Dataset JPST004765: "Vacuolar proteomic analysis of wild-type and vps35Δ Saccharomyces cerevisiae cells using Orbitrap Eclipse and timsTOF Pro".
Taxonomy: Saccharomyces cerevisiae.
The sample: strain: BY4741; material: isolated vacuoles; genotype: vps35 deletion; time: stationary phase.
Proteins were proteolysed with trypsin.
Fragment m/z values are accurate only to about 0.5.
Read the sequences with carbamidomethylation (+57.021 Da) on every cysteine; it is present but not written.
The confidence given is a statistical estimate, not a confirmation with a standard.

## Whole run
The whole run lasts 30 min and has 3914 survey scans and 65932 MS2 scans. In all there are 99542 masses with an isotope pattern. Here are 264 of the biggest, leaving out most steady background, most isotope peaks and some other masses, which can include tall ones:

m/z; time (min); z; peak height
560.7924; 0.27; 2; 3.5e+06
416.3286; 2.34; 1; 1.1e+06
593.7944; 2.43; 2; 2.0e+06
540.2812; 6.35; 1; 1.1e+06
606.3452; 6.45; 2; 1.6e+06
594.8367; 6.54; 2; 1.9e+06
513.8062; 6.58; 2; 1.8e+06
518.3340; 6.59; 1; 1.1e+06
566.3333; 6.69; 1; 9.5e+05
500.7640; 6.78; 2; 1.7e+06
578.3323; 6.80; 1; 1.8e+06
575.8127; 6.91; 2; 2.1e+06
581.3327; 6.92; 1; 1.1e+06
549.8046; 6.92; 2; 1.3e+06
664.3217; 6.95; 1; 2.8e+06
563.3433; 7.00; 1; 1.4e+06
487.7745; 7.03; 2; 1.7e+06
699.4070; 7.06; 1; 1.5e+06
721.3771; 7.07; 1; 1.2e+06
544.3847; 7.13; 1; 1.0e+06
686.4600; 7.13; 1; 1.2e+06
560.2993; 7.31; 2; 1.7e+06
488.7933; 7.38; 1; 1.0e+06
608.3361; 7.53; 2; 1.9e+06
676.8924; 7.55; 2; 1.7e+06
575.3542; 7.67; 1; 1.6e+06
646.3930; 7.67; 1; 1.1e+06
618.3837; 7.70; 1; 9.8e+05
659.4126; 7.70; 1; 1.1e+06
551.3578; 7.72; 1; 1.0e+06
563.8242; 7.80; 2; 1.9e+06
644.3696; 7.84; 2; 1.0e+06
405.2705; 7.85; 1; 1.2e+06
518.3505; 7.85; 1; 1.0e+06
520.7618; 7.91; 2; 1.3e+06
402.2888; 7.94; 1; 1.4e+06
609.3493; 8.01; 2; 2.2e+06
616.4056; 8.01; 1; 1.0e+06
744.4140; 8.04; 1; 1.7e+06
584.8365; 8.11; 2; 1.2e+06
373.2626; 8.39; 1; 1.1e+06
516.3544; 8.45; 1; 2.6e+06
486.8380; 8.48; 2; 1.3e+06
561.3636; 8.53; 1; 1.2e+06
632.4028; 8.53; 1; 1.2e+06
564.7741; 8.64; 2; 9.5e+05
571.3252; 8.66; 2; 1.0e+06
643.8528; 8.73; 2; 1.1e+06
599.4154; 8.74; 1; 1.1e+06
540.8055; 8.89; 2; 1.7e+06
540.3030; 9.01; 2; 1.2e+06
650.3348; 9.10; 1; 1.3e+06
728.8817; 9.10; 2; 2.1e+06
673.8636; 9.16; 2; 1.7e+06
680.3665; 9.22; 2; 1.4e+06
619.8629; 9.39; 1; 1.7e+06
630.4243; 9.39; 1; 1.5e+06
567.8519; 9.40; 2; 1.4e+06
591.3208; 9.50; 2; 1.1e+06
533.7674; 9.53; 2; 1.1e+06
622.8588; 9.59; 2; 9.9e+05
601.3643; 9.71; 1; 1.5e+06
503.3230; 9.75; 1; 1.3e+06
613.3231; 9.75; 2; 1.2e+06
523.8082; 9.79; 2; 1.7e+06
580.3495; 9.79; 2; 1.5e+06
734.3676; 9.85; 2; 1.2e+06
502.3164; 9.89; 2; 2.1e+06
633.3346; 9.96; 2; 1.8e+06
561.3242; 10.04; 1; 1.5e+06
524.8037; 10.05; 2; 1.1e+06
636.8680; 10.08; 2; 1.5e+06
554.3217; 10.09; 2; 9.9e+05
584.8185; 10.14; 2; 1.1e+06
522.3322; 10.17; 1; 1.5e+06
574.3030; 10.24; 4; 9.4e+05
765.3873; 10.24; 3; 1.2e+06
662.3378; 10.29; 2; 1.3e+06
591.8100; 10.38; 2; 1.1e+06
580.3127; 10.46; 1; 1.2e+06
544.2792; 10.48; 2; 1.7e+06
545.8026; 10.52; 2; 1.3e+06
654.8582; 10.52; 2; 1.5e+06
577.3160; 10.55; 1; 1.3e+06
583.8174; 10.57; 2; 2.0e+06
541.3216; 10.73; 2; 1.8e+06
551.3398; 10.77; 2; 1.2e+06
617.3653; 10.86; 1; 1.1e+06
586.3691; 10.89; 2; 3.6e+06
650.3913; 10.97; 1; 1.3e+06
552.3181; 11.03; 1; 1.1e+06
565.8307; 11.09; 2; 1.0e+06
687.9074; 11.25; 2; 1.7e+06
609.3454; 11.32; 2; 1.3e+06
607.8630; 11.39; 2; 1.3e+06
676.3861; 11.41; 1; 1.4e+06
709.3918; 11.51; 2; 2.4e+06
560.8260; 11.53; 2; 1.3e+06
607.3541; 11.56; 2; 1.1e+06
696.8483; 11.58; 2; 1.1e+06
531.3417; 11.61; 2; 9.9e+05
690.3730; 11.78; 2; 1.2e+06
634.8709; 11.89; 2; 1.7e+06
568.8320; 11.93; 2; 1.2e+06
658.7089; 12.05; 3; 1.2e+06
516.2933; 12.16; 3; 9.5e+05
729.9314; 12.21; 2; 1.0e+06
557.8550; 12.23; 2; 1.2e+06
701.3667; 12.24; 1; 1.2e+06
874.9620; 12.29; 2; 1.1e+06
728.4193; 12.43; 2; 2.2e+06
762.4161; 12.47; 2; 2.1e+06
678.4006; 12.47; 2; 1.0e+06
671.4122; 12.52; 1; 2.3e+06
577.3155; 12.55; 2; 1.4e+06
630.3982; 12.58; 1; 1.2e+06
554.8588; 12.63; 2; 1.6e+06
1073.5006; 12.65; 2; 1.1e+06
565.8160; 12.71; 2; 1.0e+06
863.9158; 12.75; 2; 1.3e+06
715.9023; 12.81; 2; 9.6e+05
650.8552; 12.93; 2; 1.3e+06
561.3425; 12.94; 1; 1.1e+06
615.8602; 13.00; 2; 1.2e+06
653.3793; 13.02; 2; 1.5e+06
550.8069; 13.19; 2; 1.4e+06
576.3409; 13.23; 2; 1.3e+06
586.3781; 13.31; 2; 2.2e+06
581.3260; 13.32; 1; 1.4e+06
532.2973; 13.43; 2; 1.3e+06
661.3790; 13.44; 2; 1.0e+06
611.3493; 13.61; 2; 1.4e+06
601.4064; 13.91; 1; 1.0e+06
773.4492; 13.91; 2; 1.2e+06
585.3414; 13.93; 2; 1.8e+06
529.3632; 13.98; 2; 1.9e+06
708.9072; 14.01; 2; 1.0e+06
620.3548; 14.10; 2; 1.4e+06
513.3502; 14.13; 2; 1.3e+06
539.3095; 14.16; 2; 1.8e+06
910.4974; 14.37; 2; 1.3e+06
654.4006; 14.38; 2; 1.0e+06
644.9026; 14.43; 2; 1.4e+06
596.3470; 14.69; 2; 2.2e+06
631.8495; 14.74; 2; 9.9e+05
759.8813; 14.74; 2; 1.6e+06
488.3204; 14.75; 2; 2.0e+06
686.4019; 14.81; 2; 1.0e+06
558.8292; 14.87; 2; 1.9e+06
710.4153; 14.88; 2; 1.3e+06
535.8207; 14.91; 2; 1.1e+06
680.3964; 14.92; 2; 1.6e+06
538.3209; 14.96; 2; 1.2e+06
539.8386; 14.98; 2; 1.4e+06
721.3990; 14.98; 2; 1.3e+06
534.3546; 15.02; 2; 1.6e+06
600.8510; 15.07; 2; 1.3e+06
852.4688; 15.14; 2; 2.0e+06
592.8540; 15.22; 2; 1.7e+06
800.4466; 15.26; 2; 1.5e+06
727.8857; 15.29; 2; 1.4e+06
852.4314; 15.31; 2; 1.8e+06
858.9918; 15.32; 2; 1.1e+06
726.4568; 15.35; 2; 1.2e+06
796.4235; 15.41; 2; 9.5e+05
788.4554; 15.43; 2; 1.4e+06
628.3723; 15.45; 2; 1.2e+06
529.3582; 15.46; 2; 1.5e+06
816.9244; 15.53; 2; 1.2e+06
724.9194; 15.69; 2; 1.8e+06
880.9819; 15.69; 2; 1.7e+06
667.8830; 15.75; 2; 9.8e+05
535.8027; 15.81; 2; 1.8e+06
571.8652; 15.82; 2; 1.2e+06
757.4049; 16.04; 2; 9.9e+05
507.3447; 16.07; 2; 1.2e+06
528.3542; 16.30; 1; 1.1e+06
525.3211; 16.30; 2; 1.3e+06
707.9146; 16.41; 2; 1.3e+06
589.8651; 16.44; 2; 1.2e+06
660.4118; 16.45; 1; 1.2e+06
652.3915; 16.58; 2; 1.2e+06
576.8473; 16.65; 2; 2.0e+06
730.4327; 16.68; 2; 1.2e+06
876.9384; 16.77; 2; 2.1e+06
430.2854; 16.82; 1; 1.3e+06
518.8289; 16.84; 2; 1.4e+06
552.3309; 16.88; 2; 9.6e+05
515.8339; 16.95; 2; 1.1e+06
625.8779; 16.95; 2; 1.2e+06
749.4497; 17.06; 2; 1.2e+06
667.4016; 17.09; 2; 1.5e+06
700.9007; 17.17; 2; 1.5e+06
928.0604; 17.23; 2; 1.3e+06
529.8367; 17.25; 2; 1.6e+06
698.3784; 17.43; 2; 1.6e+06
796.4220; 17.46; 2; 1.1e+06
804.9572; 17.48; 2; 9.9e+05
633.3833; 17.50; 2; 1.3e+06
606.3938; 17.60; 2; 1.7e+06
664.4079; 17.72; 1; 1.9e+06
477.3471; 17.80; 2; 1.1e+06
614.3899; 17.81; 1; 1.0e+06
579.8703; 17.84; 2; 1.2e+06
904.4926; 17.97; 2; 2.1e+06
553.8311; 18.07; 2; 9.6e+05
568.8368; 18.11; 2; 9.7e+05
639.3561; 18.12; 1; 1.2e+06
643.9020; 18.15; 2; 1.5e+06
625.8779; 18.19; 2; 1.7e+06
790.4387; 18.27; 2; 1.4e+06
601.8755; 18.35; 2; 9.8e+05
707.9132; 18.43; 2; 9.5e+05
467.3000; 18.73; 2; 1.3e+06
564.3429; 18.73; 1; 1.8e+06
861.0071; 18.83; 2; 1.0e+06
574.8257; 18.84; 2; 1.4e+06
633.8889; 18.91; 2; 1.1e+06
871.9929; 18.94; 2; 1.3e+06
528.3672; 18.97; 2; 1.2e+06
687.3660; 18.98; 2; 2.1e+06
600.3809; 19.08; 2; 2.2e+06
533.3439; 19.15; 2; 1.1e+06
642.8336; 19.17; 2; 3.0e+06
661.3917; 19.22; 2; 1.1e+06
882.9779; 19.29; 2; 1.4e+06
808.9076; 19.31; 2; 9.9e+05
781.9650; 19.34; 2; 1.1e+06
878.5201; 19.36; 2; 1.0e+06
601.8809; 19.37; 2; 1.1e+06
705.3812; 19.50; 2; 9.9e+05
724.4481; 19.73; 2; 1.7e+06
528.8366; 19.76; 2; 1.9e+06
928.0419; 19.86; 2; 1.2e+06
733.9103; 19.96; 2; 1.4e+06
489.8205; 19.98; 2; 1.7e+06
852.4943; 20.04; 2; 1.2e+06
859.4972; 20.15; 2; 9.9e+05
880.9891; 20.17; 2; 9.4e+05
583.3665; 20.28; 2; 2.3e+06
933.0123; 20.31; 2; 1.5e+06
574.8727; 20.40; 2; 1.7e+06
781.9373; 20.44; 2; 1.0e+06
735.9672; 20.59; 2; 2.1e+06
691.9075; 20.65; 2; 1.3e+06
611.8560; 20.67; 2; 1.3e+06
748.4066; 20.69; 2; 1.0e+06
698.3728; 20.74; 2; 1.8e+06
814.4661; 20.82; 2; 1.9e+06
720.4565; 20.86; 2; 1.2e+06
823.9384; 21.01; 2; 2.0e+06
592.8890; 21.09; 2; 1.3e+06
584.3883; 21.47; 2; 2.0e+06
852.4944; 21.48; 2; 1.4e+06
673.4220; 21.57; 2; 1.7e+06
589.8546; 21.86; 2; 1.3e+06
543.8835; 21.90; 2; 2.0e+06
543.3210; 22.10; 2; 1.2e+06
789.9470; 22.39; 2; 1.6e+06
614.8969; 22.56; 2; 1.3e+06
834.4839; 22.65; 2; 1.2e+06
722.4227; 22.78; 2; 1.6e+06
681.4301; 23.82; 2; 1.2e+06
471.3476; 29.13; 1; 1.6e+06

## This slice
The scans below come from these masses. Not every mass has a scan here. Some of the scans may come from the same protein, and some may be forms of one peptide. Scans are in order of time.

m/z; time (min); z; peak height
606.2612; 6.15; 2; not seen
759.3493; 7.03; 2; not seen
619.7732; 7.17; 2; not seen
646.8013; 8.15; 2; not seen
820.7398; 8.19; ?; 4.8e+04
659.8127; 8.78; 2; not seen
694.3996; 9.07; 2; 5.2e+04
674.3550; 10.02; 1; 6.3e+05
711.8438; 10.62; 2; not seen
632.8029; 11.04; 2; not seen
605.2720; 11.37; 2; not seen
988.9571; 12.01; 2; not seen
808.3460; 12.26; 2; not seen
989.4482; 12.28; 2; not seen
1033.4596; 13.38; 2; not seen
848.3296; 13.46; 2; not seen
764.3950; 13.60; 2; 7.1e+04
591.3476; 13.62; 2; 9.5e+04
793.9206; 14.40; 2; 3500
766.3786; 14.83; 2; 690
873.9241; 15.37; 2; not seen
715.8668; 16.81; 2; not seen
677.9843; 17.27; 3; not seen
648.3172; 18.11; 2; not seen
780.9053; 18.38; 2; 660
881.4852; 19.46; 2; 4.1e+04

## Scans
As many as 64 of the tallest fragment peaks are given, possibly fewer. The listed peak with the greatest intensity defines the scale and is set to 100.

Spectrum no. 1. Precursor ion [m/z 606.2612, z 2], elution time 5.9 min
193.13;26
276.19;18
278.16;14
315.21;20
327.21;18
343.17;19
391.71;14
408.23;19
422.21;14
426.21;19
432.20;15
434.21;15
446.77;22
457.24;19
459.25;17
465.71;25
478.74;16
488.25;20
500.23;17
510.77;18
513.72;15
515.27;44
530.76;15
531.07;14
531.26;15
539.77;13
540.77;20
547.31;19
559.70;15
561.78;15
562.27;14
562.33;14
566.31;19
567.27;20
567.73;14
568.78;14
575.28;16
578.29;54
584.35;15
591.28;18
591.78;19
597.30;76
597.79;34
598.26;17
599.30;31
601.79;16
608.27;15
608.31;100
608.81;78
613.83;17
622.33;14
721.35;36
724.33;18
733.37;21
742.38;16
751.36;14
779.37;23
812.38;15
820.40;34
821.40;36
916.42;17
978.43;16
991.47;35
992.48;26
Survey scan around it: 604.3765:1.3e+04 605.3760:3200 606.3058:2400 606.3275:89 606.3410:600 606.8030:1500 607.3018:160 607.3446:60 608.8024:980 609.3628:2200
ID: GYGNSEGSPSEK 0.99
Source protein: Uncharacterized membrane protein YNL320W (YNL320W, P42840)
Peak annotations: 193.13 [a2]; 276.19 [y2]; 278.16 [b3]; 547.31 [y5]; 591.28 [b6-NH3]; 597.30 [p-H2O(2+)]; 608.31 [b6]; 733.37 [y7]; 820.40 [y8]; 916.42 [y9-H2O]; 991.47 [y10]; 992.48 [y10 13C]

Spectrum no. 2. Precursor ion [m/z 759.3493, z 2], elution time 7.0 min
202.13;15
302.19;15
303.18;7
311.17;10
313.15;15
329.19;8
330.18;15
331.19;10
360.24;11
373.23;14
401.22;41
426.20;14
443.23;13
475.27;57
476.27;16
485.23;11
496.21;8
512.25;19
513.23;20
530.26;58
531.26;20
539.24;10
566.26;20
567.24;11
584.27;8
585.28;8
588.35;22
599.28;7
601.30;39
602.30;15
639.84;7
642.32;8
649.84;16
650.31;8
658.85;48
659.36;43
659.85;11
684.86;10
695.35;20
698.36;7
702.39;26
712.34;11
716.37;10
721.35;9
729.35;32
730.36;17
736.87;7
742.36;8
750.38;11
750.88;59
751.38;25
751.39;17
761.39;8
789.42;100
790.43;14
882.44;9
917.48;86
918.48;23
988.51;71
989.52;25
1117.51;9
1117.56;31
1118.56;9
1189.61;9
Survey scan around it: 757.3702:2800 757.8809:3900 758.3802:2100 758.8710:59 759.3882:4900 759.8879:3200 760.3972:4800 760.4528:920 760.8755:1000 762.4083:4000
ID: SNQAEAQSNIDQGR 0.99
Source protein: Structural maintenance of chromosomes protein 6 (SMC6, Q12749)
Peak annotations: 202.13 [b2]; 302.19 [a3]; 313.15 [b3-NH3]; 330.18 [b3]; 360.24 [y3]; 373.23 [a4]; 401.22 [b4]; 475.27 [y4]; 476.27 [y4 13C]; 512.25 [b5-H2O]; 513.23 [b5-NH3]; 530.26 [b5]; 531.26 [b5 13C]; 584.27 [b6-NH3]; 588.35 [y5]; 601.30 [b6]; 602.30 [b6 13C]; 658.85 [y12(2+)]; 702.39 [y6]; 712.34 [b7-NH3]; 729.35 [b7]; 730.36 [b7 13C]; 750.38 [p-H2O(2+)]; 789.42 [y7]; 790.43 [y7 13C]; 917.48 [y8]; 918.48 [y8 13C]; 988.51 [y9]; 989.52 [y9 13C]; 1117.56 [y10]; 1118.56 [y10 13C]

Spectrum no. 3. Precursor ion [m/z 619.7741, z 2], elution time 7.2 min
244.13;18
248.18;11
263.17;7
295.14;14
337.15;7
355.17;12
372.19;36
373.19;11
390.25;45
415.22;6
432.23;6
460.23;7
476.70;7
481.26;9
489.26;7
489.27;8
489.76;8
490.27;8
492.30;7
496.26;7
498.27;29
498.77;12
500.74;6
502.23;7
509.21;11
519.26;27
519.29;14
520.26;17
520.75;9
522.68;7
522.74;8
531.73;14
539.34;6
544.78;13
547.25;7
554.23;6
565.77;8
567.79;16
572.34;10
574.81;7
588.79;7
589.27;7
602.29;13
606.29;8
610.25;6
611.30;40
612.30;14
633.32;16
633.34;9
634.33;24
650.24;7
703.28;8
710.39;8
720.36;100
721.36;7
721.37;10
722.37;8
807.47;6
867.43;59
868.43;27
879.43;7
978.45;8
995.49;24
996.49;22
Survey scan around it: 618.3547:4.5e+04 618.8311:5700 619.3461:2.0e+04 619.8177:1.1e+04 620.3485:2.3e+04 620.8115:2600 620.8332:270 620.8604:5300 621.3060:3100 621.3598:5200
ID: DQQFSNESGAR 0.99
Source protein: Midasin (MDN1, Q12019)
Peak annotations: 244.13 [b2]; 355.17 [b3-NH3]; 372.19 [b3]; 390.25 [y4]; 498.27 [y9(2+)]; 519.26 [b4 or y5]; 589.27 [b5-NH3]; 606.29 [b5]; 633.32 [y6]; 720.36 [y7]; 721.36 [y7 13C]; 867.43 [y8]; 868.43 [y8 13C]; 978.45 [y9-NH3]; 995.49 [y9]

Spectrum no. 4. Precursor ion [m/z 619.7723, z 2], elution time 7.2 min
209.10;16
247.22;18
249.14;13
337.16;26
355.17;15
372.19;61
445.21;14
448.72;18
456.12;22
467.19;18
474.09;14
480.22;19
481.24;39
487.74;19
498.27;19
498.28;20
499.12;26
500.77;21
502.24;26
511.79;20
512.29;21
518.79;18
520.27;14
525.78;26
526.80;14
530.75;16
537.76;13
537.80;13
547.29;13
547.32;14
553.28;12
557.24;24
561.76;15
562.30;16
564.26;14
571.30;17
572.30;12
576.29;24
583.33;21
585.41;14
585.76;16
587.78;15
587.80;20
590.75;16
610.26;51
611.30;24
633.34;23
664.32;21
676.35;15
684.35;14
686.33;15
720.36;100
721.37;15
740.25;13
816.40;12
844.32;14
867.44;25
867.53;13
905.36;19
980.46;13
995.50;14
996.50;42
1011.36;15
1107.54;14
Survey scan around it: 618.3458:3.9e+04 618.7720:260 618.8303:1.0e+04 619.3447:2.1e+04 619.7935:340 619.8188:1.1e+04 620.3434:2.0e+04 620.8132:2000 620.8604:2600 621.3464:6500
Same precursor as scan 3 and at about the same time. The peaks in common include that scan's b3, y6, y7, y8, y9 and y9(2+).
ID: DQQFSNESGAR 0.99
Source protein: Midasin (MDN1, Q12019)
Peak annotations: 355.17 [b3-NH3]; 372.19 [b3]; 498.28 [y9(2+)]; 502.24 [b4-NH3 or y5-NH3]; 562.30 [y10(2+)]; 633.34 [y6]; 720.36 [y7]; 721.37 [y7 13C]; 867.44 [y8]; 995.50 [y9]

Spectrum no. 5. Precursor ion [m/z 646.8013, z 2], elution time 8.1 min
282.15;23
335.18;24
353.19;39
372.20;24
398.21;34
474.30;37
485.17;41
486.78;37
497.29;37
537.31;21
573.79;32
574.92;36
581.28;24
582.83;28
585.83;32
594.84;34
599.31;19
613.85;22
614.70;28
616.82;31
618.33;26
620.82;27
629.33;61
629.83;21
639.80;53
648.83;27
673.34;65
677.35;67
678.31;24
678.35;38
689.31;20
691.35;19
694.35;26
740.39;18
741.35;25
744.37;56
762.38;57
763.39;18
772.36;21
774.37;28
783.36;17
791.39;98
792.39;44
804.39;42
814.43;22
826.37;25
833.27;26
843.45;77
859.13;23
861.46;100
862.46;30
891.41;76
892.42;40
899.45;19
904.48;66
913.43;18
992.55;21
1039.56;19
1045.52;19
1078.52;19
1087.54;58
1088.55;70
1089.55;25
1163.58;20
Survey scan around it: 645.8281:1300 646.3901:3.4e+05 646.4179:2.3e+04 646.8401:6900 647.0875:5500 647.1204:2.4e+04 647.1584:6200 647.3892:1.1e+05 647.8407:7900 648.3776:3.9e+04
ID: not identified

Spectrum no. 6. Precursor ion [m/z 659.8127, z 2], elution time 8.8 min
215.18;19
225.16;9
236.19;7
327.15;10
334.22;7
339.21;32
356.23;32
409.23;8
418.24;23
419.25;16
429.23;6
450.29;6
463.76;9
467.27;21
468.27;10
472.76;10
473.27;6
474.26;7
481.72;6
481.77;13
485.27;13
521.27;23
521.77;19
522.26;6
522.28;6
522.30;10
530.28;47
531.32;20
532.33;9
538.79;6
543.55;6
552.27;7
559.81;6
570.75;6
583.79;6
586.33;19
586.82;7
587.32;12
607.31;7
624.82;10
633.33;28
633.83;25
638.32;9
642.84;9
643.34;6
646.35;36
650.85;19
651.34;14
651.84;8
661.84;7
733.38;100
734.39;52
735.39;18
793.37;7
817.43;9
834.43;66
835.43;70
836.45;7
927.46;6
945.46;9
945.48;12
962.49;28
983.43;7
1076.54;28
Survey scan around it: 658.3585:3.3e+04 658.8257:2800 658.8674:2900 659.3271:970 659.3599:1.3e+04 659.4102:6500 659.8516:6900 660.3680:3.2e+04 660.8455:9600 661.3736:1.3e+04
ID: ELNQTSDLNER 0.99
Source protein: Structural maintenance of chromosomes protein 6 (SMC6, Q12749)
Peak annotations: 215.18 [a2]; 225.16 [b2-H2O]; 339.21 [b3-H2O]; 418.24 [y3]; 467.27 [b4-H2O]; 481.77 [y8(2+)]; 485.27 [b4]; 531.32 [y4]; 532.33 [y4 13C]; 538.79 [y9(2+)]; 586.33 [b5]; 646.35 [y5]; 650.85 [p-H2O(2+)]; 733.38 [y6]; 734.39 [y6 13C]; 817.43 [y7-NH3]; 834.43 [y7]; 945.48 [y8-NH3]; 962.49 [y8]; 1076.54 [y9]

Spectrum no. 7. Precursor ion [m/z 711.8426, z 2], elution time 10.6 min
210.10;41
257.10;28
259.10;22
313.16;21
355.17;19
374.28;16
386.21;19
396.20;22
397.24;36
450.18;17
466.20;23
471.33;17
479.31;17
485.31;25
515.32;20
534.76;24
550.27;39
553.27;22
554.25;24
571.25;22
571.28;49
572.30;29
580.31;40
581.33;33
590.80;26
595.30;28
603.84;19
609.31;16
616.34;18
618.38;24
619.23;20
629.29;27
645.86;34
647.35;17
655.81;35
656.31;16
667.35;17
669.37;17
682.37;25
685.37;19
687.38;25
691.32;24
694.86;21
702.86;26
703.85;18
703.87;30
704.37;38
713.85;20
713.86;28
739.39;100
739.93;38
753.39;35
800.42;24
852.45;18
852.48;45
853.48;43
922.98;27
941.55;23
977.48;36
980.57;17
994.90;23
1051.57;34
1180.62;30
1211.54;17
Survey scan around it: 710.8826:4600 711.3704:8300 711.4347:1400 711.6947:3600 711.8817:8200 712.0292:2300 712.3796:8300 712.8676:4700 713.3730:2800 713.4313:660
ID: NQEQAIASYEAAK 0.99
Source protein: Structural maintenance of chromosomes protein 6 (SMC6, Q12749)
Peak annotations: 355.17 [b3-NH3]; 553.27 [b5-H2O]; 554.25 [b5-NH3]; 571.28 [b5]; 581.33 [y5]; 590.80 [y11(2+)]; 667.35 [b6-NH3]; 702.86 [p-H2O(2+)]; 739.39 [y7]; 852.48 [y8]; 1051.57 [y10]; 1180.62 [y11]

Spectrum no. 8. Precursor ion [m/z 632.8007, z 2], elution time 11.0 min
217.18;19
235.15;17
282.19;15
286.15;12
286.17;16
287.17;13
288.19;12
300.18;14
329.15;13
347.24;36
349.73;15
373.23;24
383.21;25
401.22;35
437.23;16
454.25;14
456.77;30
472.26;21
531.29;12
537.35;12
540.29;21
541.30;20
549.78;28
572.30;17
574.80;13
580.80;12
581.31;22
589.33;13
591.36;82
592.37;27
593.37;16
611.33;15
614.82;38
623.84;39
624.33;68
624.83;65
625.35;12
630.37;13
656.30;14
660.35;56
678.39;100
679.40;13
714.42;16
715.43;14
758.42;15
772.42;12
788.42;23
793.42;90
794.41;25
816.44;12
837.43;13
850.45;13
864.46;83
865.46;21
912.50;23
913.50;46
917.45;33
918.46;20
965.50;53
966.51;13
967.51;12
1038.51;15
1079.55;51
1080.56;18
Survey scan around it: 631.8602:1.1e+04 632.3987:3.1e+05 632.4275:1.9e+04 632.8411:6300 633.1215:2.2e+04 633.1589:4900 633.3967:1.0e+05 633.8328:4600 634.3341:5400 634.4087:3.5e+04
ID: NANTADSPFTAR 0.99
Source protein: Protein ASI2 (ASI2, P53895)
Peak annotations: 282.19 [b3-H2O]; 300.18 [b3]; 347.24 [y3]; 373.23 [a4]; 383.21 [b4-H2O]; 401.22 [b4]; 454.25 [b5-H2O]; 472.26 [b5]; 540.29 [y10(2+)]; 591.36 [y5]; 592.37 [y5 13C]; 623.84 [p-H2O(2+)]; 656.30 [b7-H2O]; 678.39 [y6]; 679.40 [y6 13C]; 793.42 [y7]; 794.41 [y7 13C]; 864.46 [y8]; 865.46 [y8 13C]; 965.50 [y9]; 966.51 [y9 13C]; 1079.55 [y10]; 1080.56 [y10 13C]

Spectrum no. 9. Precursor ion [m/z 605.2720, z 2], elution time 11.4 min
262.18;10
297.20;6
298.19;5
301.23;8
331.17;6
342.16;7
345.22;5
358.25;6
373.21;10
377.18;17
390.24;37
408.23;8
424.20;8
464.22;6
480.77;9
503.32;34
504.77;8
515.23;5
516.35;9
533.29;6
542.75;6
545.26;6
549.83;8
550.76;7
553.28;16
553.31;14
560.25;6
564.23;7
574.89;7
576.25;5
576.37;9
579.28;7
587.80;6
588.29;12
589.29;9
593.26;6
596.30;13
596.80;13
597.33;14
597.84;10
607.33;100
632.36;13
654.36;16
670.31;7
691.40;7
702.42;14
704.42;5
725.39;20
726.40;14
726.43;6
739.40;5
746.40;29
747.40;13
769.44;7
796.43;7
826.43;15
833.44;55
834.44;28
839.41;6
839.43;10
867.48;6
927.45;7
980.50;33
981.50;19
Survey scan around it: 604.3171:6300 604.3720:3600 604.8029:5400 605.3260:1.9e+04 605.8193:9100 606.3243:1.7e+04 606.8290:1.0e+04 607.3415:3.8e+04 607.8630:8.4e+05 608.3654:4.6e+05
ID: NDFSNELQDK 0.99
Source protein: Protein MUK1 (MUK1, Q02866)
Peak annotations: 262.18 [y2]; 373.21 [y3-NH3]; 377.18 [b3]; 390.24 [y3]; 464.22 [b4]; 503.32 [y4]; 560.25 [b5-H2O]; 596.30 [p-H2O(2+)]; 632.36 [y5]; 746.40 [y6]; 747.40 [y6 13C]; 833.44 [y7]; 834.44 [y7 13C]; 980.50 [y8]; 981.50 [y8 13C]

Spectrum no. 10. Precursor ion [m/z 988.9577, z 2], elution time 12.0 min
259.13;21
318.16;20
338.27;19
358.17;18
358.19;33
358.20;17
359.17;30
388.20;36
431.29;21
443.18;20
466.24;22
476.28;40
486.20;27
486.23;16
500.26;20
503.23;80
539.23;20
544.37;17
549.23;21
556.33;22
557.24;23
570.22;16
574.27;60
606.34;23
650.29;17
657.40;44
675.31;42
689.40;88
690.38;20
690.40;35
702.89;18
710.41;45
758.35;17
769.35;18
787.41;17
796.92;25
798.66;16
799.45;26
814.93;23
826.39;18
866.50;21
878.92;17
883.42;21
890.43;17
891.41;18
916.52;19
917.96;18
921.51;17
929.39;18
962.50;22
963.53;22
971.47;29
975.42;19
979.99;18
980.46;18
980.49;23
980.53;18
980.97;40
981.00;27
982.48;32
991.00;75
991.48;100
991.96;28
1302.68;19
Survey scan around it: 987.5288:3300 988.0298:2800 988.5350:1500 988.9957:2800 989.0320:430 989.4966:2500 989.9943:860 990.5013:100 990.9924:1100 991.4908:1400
ID: AANMDATTNGNGGINADTIR 0.90
Source protein: Protein ASI2 (ASI2, P53895)
Peak annotations: 388.20 [b4]; 486.20 [b5-NH3]; 503.23 [b5]; 544.37 [y11(2+)]; 556.33 [b6-H2O]; 557.24 [b6-NH3]; 574.27 [b6]; 675.31 [b7]; 689.40 [y6]; 690.38 [y6 13C]; 758.35 [b8-H2O]; 890.43 [b9]; 916.52 [y9]; 917.96 [y18(2+)]; 929.39 [b10-H2O]; 979.99 [p-H2O(2+)]; 1302.68 [y13]

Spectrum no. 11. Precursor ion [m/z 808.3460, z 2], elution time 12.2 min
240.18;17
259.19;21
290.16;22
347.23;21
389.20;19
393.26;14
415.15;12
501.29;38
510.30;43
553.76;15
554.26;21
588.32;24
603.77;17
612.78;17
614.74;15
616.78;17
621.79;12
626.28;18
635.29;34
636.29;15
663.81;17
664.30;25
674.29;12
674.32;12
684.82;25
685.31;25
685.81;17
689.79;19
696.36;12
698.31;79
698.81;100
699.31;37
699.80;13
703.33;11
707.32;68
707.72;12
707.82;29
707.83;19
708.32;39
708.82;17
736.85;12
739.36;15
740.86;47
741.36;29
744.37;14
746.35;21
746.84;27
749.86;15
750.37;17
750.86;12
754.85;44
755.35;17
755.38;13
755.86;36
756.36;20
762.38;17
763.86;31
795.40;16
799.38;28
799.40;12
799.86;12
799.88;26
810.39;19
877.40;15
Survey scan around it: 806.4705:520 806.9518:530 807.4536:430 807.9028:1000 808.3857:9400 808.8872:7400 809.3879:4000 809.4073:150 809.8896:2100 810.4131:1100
ID: YSHLSSSDDNYGSLA 0.99
Source protein: Protein SNA2 (SNA2, P56508)
Peak annotations: 290.16 [y3]; 347.23 [y4]; 501.29 [b4]; 510.30 [y5]; 588.32 [b5]; 635.29 [b11(2+)]; 707.32 [b13(2+)]; 739.36 [y7]; 744.37 [b7-H2O]; 762.38 [b7]; 763.86 [b14(2+)]; 799.38 [p-H2O(2+)]; 877.40 [b8]

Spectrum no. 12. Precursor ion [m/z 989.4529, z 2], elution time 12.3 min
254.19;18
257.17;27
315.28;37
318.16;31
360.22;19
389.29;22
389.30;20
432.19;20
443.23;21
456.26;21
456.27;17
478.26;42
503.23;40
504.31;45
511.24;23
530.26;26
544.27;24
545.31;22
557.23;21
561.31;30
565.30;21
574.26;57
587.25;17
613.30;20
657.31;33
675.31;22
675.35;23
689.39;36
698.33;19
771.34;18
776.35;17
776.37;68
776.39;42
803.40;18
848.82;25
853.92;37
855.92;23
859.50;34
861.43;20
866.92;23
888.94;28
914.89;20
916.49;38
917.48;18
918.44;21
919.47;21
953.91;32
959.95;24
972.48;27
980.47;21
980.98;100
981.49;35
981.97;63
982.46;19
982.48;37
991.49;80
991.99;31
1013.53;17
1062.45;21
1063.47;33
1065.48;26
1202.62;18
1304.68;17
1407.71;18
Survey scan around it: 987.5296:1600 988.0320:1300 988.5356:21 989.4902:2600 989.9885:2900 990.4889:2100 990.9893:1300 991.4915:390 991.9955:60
ID: AANMDATTNGN[Deamidated]GGINADTIR 0.50; else AANMDATTN[Deamidated]GNGGINADTIR 0.45
The fragments leave the site open.
Source protein: Protein ASI2 (ASI2, P53895)
Peak annotations (first sequence): 257.17 [b3]; 360.22 [a4]; 389.29 [y3]; 503.23 [b5]; 504.31 [y4]; 557.23 [b6-NH3]; 574.26 [b6]; 657.31 [b7-H2O]; 675.35 [b7]; 689.39 [y6]; 776.37 [b8]; 859.50 [y8]; 861.43 [y17(2+)]; 916.49 [y9]; 917.48 [y9 13C]; 918.44 [y18(2+)]; 919.47 [a10]; 953.91 [y19(2+)]; 980.47 [p-H2O(2+)]; 1013.53 [y10-H2O]; 1062.45 [b11]; 1202.62 [y12]

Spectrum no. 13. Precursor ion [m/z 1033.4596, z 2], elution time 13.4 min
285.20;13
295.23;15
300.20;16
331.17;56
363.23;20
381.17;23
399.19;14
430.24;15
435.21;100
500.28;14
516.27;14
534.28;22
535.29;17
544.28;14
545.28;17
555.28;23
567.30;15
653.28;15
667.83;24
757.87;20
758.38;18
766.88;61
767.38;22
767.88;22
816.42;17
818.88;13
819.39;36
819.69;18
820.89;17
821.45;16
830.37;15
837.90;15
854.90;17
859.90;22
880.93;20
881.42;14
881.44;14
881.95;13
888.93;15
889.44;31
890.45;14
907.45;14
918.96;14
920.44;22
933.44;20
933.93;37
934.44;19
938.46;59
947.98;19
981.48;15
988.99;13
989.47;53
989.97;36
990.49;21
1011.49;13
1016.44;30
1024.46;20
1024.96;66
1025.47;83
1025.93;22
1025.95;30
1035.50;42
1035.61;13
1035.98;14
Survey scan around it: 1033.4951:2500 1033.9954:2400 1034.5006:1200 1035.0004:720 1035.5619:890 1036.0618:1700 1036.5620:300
ID: no confident match

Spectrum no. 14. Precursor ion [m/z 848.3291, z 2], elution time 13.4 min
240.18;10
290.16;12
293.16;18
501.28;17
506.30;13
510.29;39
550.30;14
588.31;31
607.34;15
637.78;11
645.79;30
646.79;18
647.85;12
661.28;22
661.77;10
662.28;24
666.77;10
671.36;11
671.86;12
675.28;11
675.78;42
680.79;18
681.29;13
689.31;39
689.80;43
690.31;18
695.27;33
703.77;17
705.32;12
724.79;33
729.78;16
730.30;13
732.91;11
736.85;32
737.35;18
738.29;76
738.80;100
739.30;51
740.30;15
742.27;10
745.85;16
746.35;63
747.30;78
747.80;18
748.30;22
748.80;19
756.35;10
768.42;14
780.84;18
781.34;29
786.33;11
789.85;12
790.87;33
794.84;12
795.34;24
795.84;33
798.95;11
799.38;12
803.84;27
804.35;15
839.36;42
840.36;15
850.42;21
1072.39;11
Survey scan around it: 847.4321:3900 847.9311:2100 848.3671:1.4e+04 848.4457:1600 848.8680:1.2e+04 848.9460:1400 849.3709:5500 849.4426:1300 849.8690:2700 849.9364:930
Against scan 11, this peptide measures about 79.97 Da heavier. Shared peaks include scan 11's b4, b5, y3 and y5. Moved by the same mass, divided by the ion's charge: that scan's b13(2+) to 747.30.
ID: YSHLSS[Phospho]SDDNYGSLA 0.60; else YSHLSSS[Phospho]DDNYGSLA 0.25; else YSHLS[Phospho]SSDDNYGSLA 0.10
The fragments leave the site open.
Source protein: Protein SNA2 (SNA2, P56508)
Peak annotations (first sequence): 290.16 [y3]; 501.28 [b4]; 510.29 [y5]; 588.31 [b5]; 607.34 [y6-NH3]; 737.35 [b6-H2O]; 747.30 [b13(2+)]; 799.38 [p-H3PO4(2+)]; 839.36 [p-H2O(2+)]; 1072.39 [b9]

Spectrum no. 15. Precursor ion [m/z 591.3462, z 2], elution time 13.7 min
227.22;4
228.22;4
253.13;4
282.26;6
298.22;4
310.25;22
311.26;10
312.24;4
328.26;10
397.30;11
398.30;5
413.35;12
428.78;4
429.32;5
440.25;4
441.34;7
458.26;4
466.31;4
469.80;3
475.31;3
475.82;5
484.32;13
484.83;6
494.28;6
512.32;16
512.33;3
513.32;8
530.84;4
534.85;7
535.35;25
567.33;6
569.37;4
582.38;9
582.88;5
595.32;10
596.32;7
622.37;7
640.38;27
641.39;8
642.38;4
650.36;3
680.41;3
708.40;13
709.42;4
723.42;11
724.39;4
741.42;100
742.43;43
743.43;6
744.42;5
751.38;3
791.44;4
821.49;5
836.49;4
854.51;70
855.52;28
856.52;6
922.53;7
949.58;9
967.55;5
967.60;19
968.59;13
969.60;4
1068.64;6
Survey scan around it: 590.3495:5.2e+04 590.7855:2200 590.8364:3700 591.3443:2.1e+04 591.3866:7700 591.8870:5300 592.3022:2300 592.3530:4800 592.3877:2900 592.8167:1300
ID: LTLITQDHIK 0.99
Source protein: Uncharacterized membrane protein YNL320W (YNL320W, P42840)
Peak annotations: 310.25 [b3-H2O]; 328.26 [b3]; 397.30 [y3]; 413.35 [a4]; 441.34 [b4]; 484.32 [y8(2+)]; 494.28 [y4-H2O]; 512.32 [y4]; 534.85 [y9(2+)]; 582.38 [p-H2O(2+)]; 622.37 [y5-H2O]; 640.38 [y5]; 641.39 [y5 13C]; 723.42 [y6-H2O]; 741.42 [y6]; 742.43 [y6 13C]; 836.49 [y7-H2O]; 854.51 [y7]; 855.52 [y7 13C]; 922.53 [b8]; 949.58 [y8-H2O]; 967.60 [y8]; 968.59 [y8 13C]; 1068.64 [y9]

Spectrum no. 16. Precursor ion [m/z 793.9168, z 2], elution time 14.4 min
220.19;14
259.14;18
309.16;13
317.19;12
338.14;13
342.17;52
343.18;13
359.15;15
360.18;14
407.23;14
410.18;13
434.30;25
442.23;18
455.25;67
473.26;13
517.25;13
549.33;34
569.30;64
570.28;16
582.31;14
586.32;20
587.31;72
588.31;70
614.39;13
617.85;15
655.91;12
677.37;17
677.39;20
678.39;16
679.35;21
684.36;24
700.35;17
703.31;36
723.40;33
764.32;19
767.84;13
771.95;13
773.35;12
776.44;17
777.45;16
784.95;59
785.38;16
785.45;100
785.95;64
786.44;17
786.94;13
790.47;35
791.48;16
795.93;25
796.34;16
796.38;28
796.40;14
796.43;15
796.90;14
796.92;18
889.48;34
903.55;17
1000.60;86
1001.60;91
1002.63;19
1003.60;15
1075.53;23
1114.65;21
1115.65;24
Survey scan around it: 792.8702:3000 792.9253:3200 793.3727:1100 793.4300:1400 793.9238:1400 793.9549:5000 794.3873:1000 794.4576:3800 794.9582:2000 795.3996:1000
ID: not identified

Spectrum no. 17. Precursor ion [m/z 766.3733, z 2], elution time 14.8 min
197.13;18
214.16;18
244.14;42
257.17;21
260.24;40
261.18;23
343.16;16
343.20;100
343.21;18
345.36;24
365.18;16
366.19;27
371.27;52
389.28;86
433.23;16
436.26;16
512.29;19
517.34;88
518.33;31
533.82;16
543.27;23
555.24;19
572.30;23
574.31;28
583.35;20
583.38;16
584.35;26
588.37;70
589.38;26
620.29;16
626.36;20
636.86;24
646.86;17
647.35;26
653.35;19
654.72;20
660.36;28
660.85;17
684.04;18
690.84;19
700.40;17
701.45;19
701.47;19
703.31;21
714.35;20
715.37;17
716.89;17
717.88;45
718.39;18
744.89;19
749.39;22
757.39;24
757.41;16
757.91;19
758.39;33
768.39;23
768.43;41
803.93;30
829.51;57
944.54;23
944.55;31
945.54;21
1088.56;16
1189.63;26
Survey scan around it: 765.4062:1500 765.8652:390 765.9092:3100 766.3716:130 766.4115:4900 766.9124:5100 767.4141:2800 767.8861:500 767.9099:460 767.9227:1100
ID: VNEMNDQLAQELK 0.99
Source protein: Kinetochore-associated protein NNF1 (NNF1, P47149)
Peak annotations: 197.13 [b2-NH3]; 214.16 [b2]; 260.24 [y2]; 343.20 [b3]; 371.27 [y3-H2O]; 389.28 [y3]; 517.34 [y4]; 518.33 [y4 13C]; 588.37 [y5]; 589.38 [y5 13C]; 701.45 [y6]; 703.31 [b6]; 716.89 [y12(2+)]; 757.39 [p-H2O(2+)]; 829.51 [y7]; 944.55 [y8]; 945.54 [y8 13C]; 1189.63 [y10]

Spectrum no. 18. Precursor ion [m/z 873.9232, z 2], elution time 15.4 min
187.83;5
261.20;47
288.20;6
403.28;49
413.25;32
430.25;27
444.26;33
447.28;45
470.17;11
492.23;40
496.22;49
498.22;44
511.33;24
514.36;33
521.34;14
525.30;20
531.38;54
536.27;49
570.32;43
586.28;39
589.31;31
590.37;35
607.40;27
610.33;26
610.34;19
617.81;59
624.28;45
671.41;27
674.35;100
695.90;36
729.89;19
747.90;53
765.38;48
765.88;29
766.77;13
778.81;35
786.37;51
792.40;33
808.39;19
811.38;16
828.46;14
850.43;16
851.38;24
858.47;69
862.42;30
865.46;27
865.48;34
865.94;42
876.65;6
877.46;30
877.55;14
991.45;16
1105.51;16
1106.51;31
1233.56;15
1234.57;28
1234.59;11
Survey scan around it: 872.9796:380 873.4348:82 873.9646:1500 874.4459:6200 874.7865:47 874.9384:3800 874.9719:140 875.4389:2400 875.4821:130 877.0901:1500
ID: LSSILQNEHDYWNK 0.99
Source protein: Mediator of RNA polymerase II transcription subunit 17 (SRB4, P32569)
Peak annotations: 261.20 [y2]; 288.20 [b3]; 430.25 [y3-NH3]; 447.28 [y3]; 496.22 [y7(2+) or b5-H2O]; 514.36 [b5]; 610.33 [y4]; 808.39 [y13-H2O(2+)]; 862.42 [y6]; 991.45 [y7]; 1105.51 [y8]; 1233.56 [y9]

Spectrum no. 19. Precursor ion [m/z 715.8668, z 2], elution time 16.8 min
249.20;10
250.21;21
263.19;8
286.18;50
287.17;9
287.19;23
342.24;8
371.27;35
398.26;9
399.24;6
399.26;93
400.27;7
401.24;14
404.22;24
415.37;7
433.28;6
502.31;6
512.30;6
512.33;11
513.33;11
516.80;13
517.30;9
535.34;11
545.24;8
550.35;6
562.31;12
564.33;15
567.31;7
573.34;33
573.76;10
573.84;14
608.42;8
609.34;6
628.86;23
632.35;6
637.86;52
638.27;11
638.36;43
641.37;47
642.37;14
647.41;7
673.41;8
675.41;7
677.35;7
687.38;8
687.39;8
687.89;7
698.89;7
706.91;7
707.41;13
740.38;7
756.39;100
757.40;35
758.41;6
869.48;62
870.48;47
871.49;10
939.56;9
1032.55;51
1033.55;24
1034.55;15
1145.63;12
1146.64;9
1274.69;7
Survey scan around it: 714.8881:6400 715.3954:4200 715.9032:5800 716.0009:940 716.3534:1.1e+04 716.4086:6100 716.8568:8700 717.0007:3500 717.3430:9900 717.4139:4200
ID: GVEIYIDELHSR 0.99
Source protein: Midasin (MDN1, Q12019)
Peak annotations: 286.18 [b3]; 371.27 [a4]; 399.26 [y3 or b4]; 512.33 [y4]; 516.80 [y8(2+)]; 562.31 [b5]; 564.33 [y9-H2O(2+)]; 573.34 [y9(2+)]; 628.86 [b11(2+) or y10-H2O(2+)]; 637.86 [y10(2+)]; 641.37 [y5]; 642.37 [y5 13C]; 647.41 [a6]; 675.41 [b6]; 687.38 [y11(2+)]; 706.91 [p-H2O(2+)]; 756.39 [y6]; 757.40 [y6 13C]; 869.48 [y7]; 1032.55 [y8]; 1033.55 [y8 13C]; 1145.63 [y9]; 1146.64 [y9 13C]; 1274.69 [y10]

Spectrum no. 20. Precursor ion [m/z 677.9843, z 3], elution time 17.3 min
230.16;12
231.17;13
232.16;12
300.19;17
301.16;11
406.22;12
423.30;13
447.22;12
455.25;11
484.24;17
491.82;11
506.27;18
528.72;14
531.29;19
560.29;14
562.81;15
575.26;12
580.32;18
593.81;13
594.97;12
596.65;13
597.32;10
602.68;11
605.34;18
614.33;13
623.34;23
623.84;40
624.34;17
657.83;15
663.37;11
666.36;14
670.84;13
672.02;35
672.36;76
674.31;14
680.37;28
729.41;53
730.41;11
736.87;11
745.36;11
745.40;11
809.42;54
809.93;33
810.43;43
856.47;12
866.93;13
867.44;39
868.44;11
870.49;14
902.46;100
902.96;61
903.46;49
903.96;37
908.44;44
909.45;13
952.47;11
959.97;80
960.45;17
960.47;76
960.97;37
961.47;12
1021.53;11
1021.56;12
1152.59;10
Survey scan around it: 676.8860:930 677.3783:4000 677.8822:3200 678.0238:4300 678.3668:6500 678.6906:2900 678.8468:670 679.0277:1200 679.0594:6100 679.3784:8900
ID: LDADCVISHLSTDSFHSK 0.99
Source protein: Uncharacterized membrane protein YNL320W (YNL320W, P42840)
Peak annotations: 300.19 [b3]; 506.27 [b9(2+)]; 562.81 [b10(2+)]; 575.26 [b5]; 597.32 [b11-H2O(2+)]; 605.34 [y5]; 623.34 [y11(2+)]; 672.36 [p-H2O(3+)]; 674.31 [b6]; 729.41 [y13(2+)]; 809.42 [y14(2+)]; 856.47 [b8-H2O]; 866.93 [y15(2+)]; 902.46 [y16(2+)]; 908.44 [y8]; 909.45 [y8 13C]; 959.97 [y17(2+)]; 1021.56 [y9]

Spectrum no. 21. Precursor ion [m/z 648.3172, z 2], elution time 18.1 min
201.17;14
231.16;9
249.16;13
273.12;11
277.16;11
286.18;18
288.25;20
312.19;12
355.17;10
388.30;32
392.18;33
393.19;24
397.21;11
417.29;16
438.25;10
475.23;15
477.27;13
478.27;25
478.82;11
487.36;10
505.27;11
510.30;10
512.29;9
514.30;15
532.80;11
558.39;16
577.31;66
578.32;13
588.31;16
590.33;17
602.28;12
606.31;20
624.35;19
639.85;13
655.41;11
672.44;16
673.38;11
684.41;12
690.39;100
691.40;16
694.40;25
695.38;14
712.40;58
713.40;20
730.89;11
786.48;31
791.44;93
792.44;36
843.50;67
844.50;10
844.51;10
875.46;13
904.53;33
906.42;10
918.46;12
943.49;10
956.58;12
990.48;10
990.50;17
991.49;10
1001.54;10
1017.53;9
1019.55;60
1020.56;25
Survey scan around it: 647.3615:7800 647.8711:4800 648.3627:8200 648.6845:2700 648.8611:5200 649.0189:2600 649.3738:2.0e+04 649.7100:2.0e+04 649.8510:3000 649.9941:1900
ID: FEDLTICELR 0.99
Source protein: Protein MUK1 (MUK1, Q02866)
Peak annotations: 249.16 [a2]; 277.16 [b2]; 288.25 [y2]; 392.18 [b3]; 417.29 [y3]; 477.27 [a4]; 505.27 [b4]; 510.30 [y8(2+)]; 577.31 [y4]; 578.32 [y4 13C]; 588.31 [b5-H2O]; 606.31 [b5]; 690.39 [y5]; 691.40 [y5 13C]; 791.44 [y6]; 792.44 [y6 13C]; 904.53 [y7]; 990.50 [b8-H2O]; 991.49 [b8-H2O 13C]; 1001.54 [y8-H2O]; 1019.55 [y8]; 1020.56 [y8 13C]

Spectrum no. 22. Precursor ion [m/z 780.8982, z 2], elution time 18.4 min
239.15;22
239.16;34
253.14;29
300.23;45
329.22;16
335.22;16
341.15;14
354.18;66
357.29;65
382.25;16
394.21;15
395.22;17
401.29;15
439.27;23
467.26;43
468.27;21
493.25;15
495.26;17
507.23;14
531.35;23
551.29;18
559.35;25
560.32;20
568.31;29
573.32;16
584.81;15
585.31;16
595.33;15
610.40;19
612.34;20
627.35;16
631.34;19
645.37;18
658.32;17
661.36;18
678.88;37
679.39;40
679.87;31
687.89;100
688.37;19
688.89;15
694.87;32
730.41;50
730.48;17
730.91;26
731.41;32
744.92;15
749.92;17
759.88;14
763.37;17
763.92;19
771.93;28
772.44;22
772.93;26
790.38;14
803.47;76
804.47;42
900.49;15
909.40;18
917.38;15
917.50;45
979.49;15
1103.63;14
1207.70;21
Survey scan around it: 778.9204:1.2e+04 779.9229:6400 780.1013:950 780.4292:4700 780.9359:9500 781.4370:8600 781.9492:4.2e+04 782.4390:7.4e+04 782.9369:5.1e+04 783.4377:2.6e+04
ID: THDLTSDFLSSPLK 0.99
Source protein: Regulatory protein SWI6 (SWI6, P09959)
Peak annotations: 239.16 [b2]; 354.18 [b3]; 357.29 [y3]; 439.27 [a4]; 467.26 [b4]; 531.35 [y5]; 568.31 [b5]; 627.35 [a6]; 730.41 [y13(2+)]; 771.93 [p-H2O(2+)]; 917.50 [b8]; 1207.70 [y11]

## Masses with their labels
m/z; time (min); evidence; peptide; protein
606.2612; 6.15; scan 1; GYGNSEGSPSEK; YNL320W
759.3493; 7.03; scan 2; SNQAEAQSNIDQGR; SMC6
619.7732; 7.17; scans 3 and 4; DQQFSNESGAR; MDN1
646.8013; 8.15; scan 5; not assigned; -
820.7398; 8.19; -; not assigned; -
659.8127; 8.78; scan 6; ELNQTSDLNER; SMC6
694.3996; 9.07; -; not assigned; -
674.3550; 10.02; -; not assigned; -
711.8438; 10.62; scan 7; NQEQAIASYEAAK; SMC6
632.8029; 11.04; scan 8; NANTADSPFTAR; ASI2
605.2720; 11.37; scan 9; NDFSNELQDK; MUK1
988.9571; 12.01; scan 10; AANMDATTNGNGGINADTIR; ASI2
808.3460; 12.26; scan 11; YSHLSSSDDNYGSLA; SNA2
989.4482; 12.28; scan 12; AANMDATTNGN[Deamidated]GGINADTIR (site uncertain); ASI2
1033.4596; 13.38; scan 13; not assigned; -
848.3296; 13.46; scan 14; YSHLSS[Phospho]SDDNYGSLA (site uncertain); SNA2
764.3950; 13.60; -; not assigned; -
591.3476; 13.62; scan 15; LTLITQDHIK; YNL320W
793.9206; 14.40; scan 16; not assigned; -
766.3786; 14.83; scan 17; VNEMNDQLAQELK; NNF1
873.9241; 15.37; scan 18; LSSILQNEHDYWNK; SRB4
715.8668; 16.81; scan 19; GVEIYIDELHSR; MDN1
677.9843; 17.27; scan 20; LDADCVISHLSTDSFHSK; YNL320W
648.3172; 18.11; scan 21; FEDLTICELR; MUK1
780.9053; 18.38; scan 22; THDLTSDFLSSPLK; SWI6
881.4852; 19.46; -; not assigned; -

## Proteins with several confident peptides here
- Scans 1, 15 and 20: 3 peptides of Uncharacterized membrane protein YNL320W (YNL320W, P42840). These scans cover residues 57-66, 116-127 and 131-148 of its 284 residues.
- Scans 2, 6 and 7: 3 peptides of Structural maintenance of chromosomes protein 6 (SMC6, Q12749). These scans cover residues 293-303, 398-411 and 776-788 of its 1114 residues.
- Scans 3, 4 and 19: 2 peptides of Midasin (MDN1, Q12019). These scans cover residues 2277-2288 and 4759-4769 of its 4910 residues.
- Scans 8, 10 and 12: 2 peptides of Protein ASI2 (ASI2, P53895). These scans cover residues 77-96 and 99-110 of its 289 residues.
- Scans 9 and 21: 2 peptides of Protein MUK1 (MUK1, Q02866). These scans cover residues 411-420 and 592-601 of its 612 residues.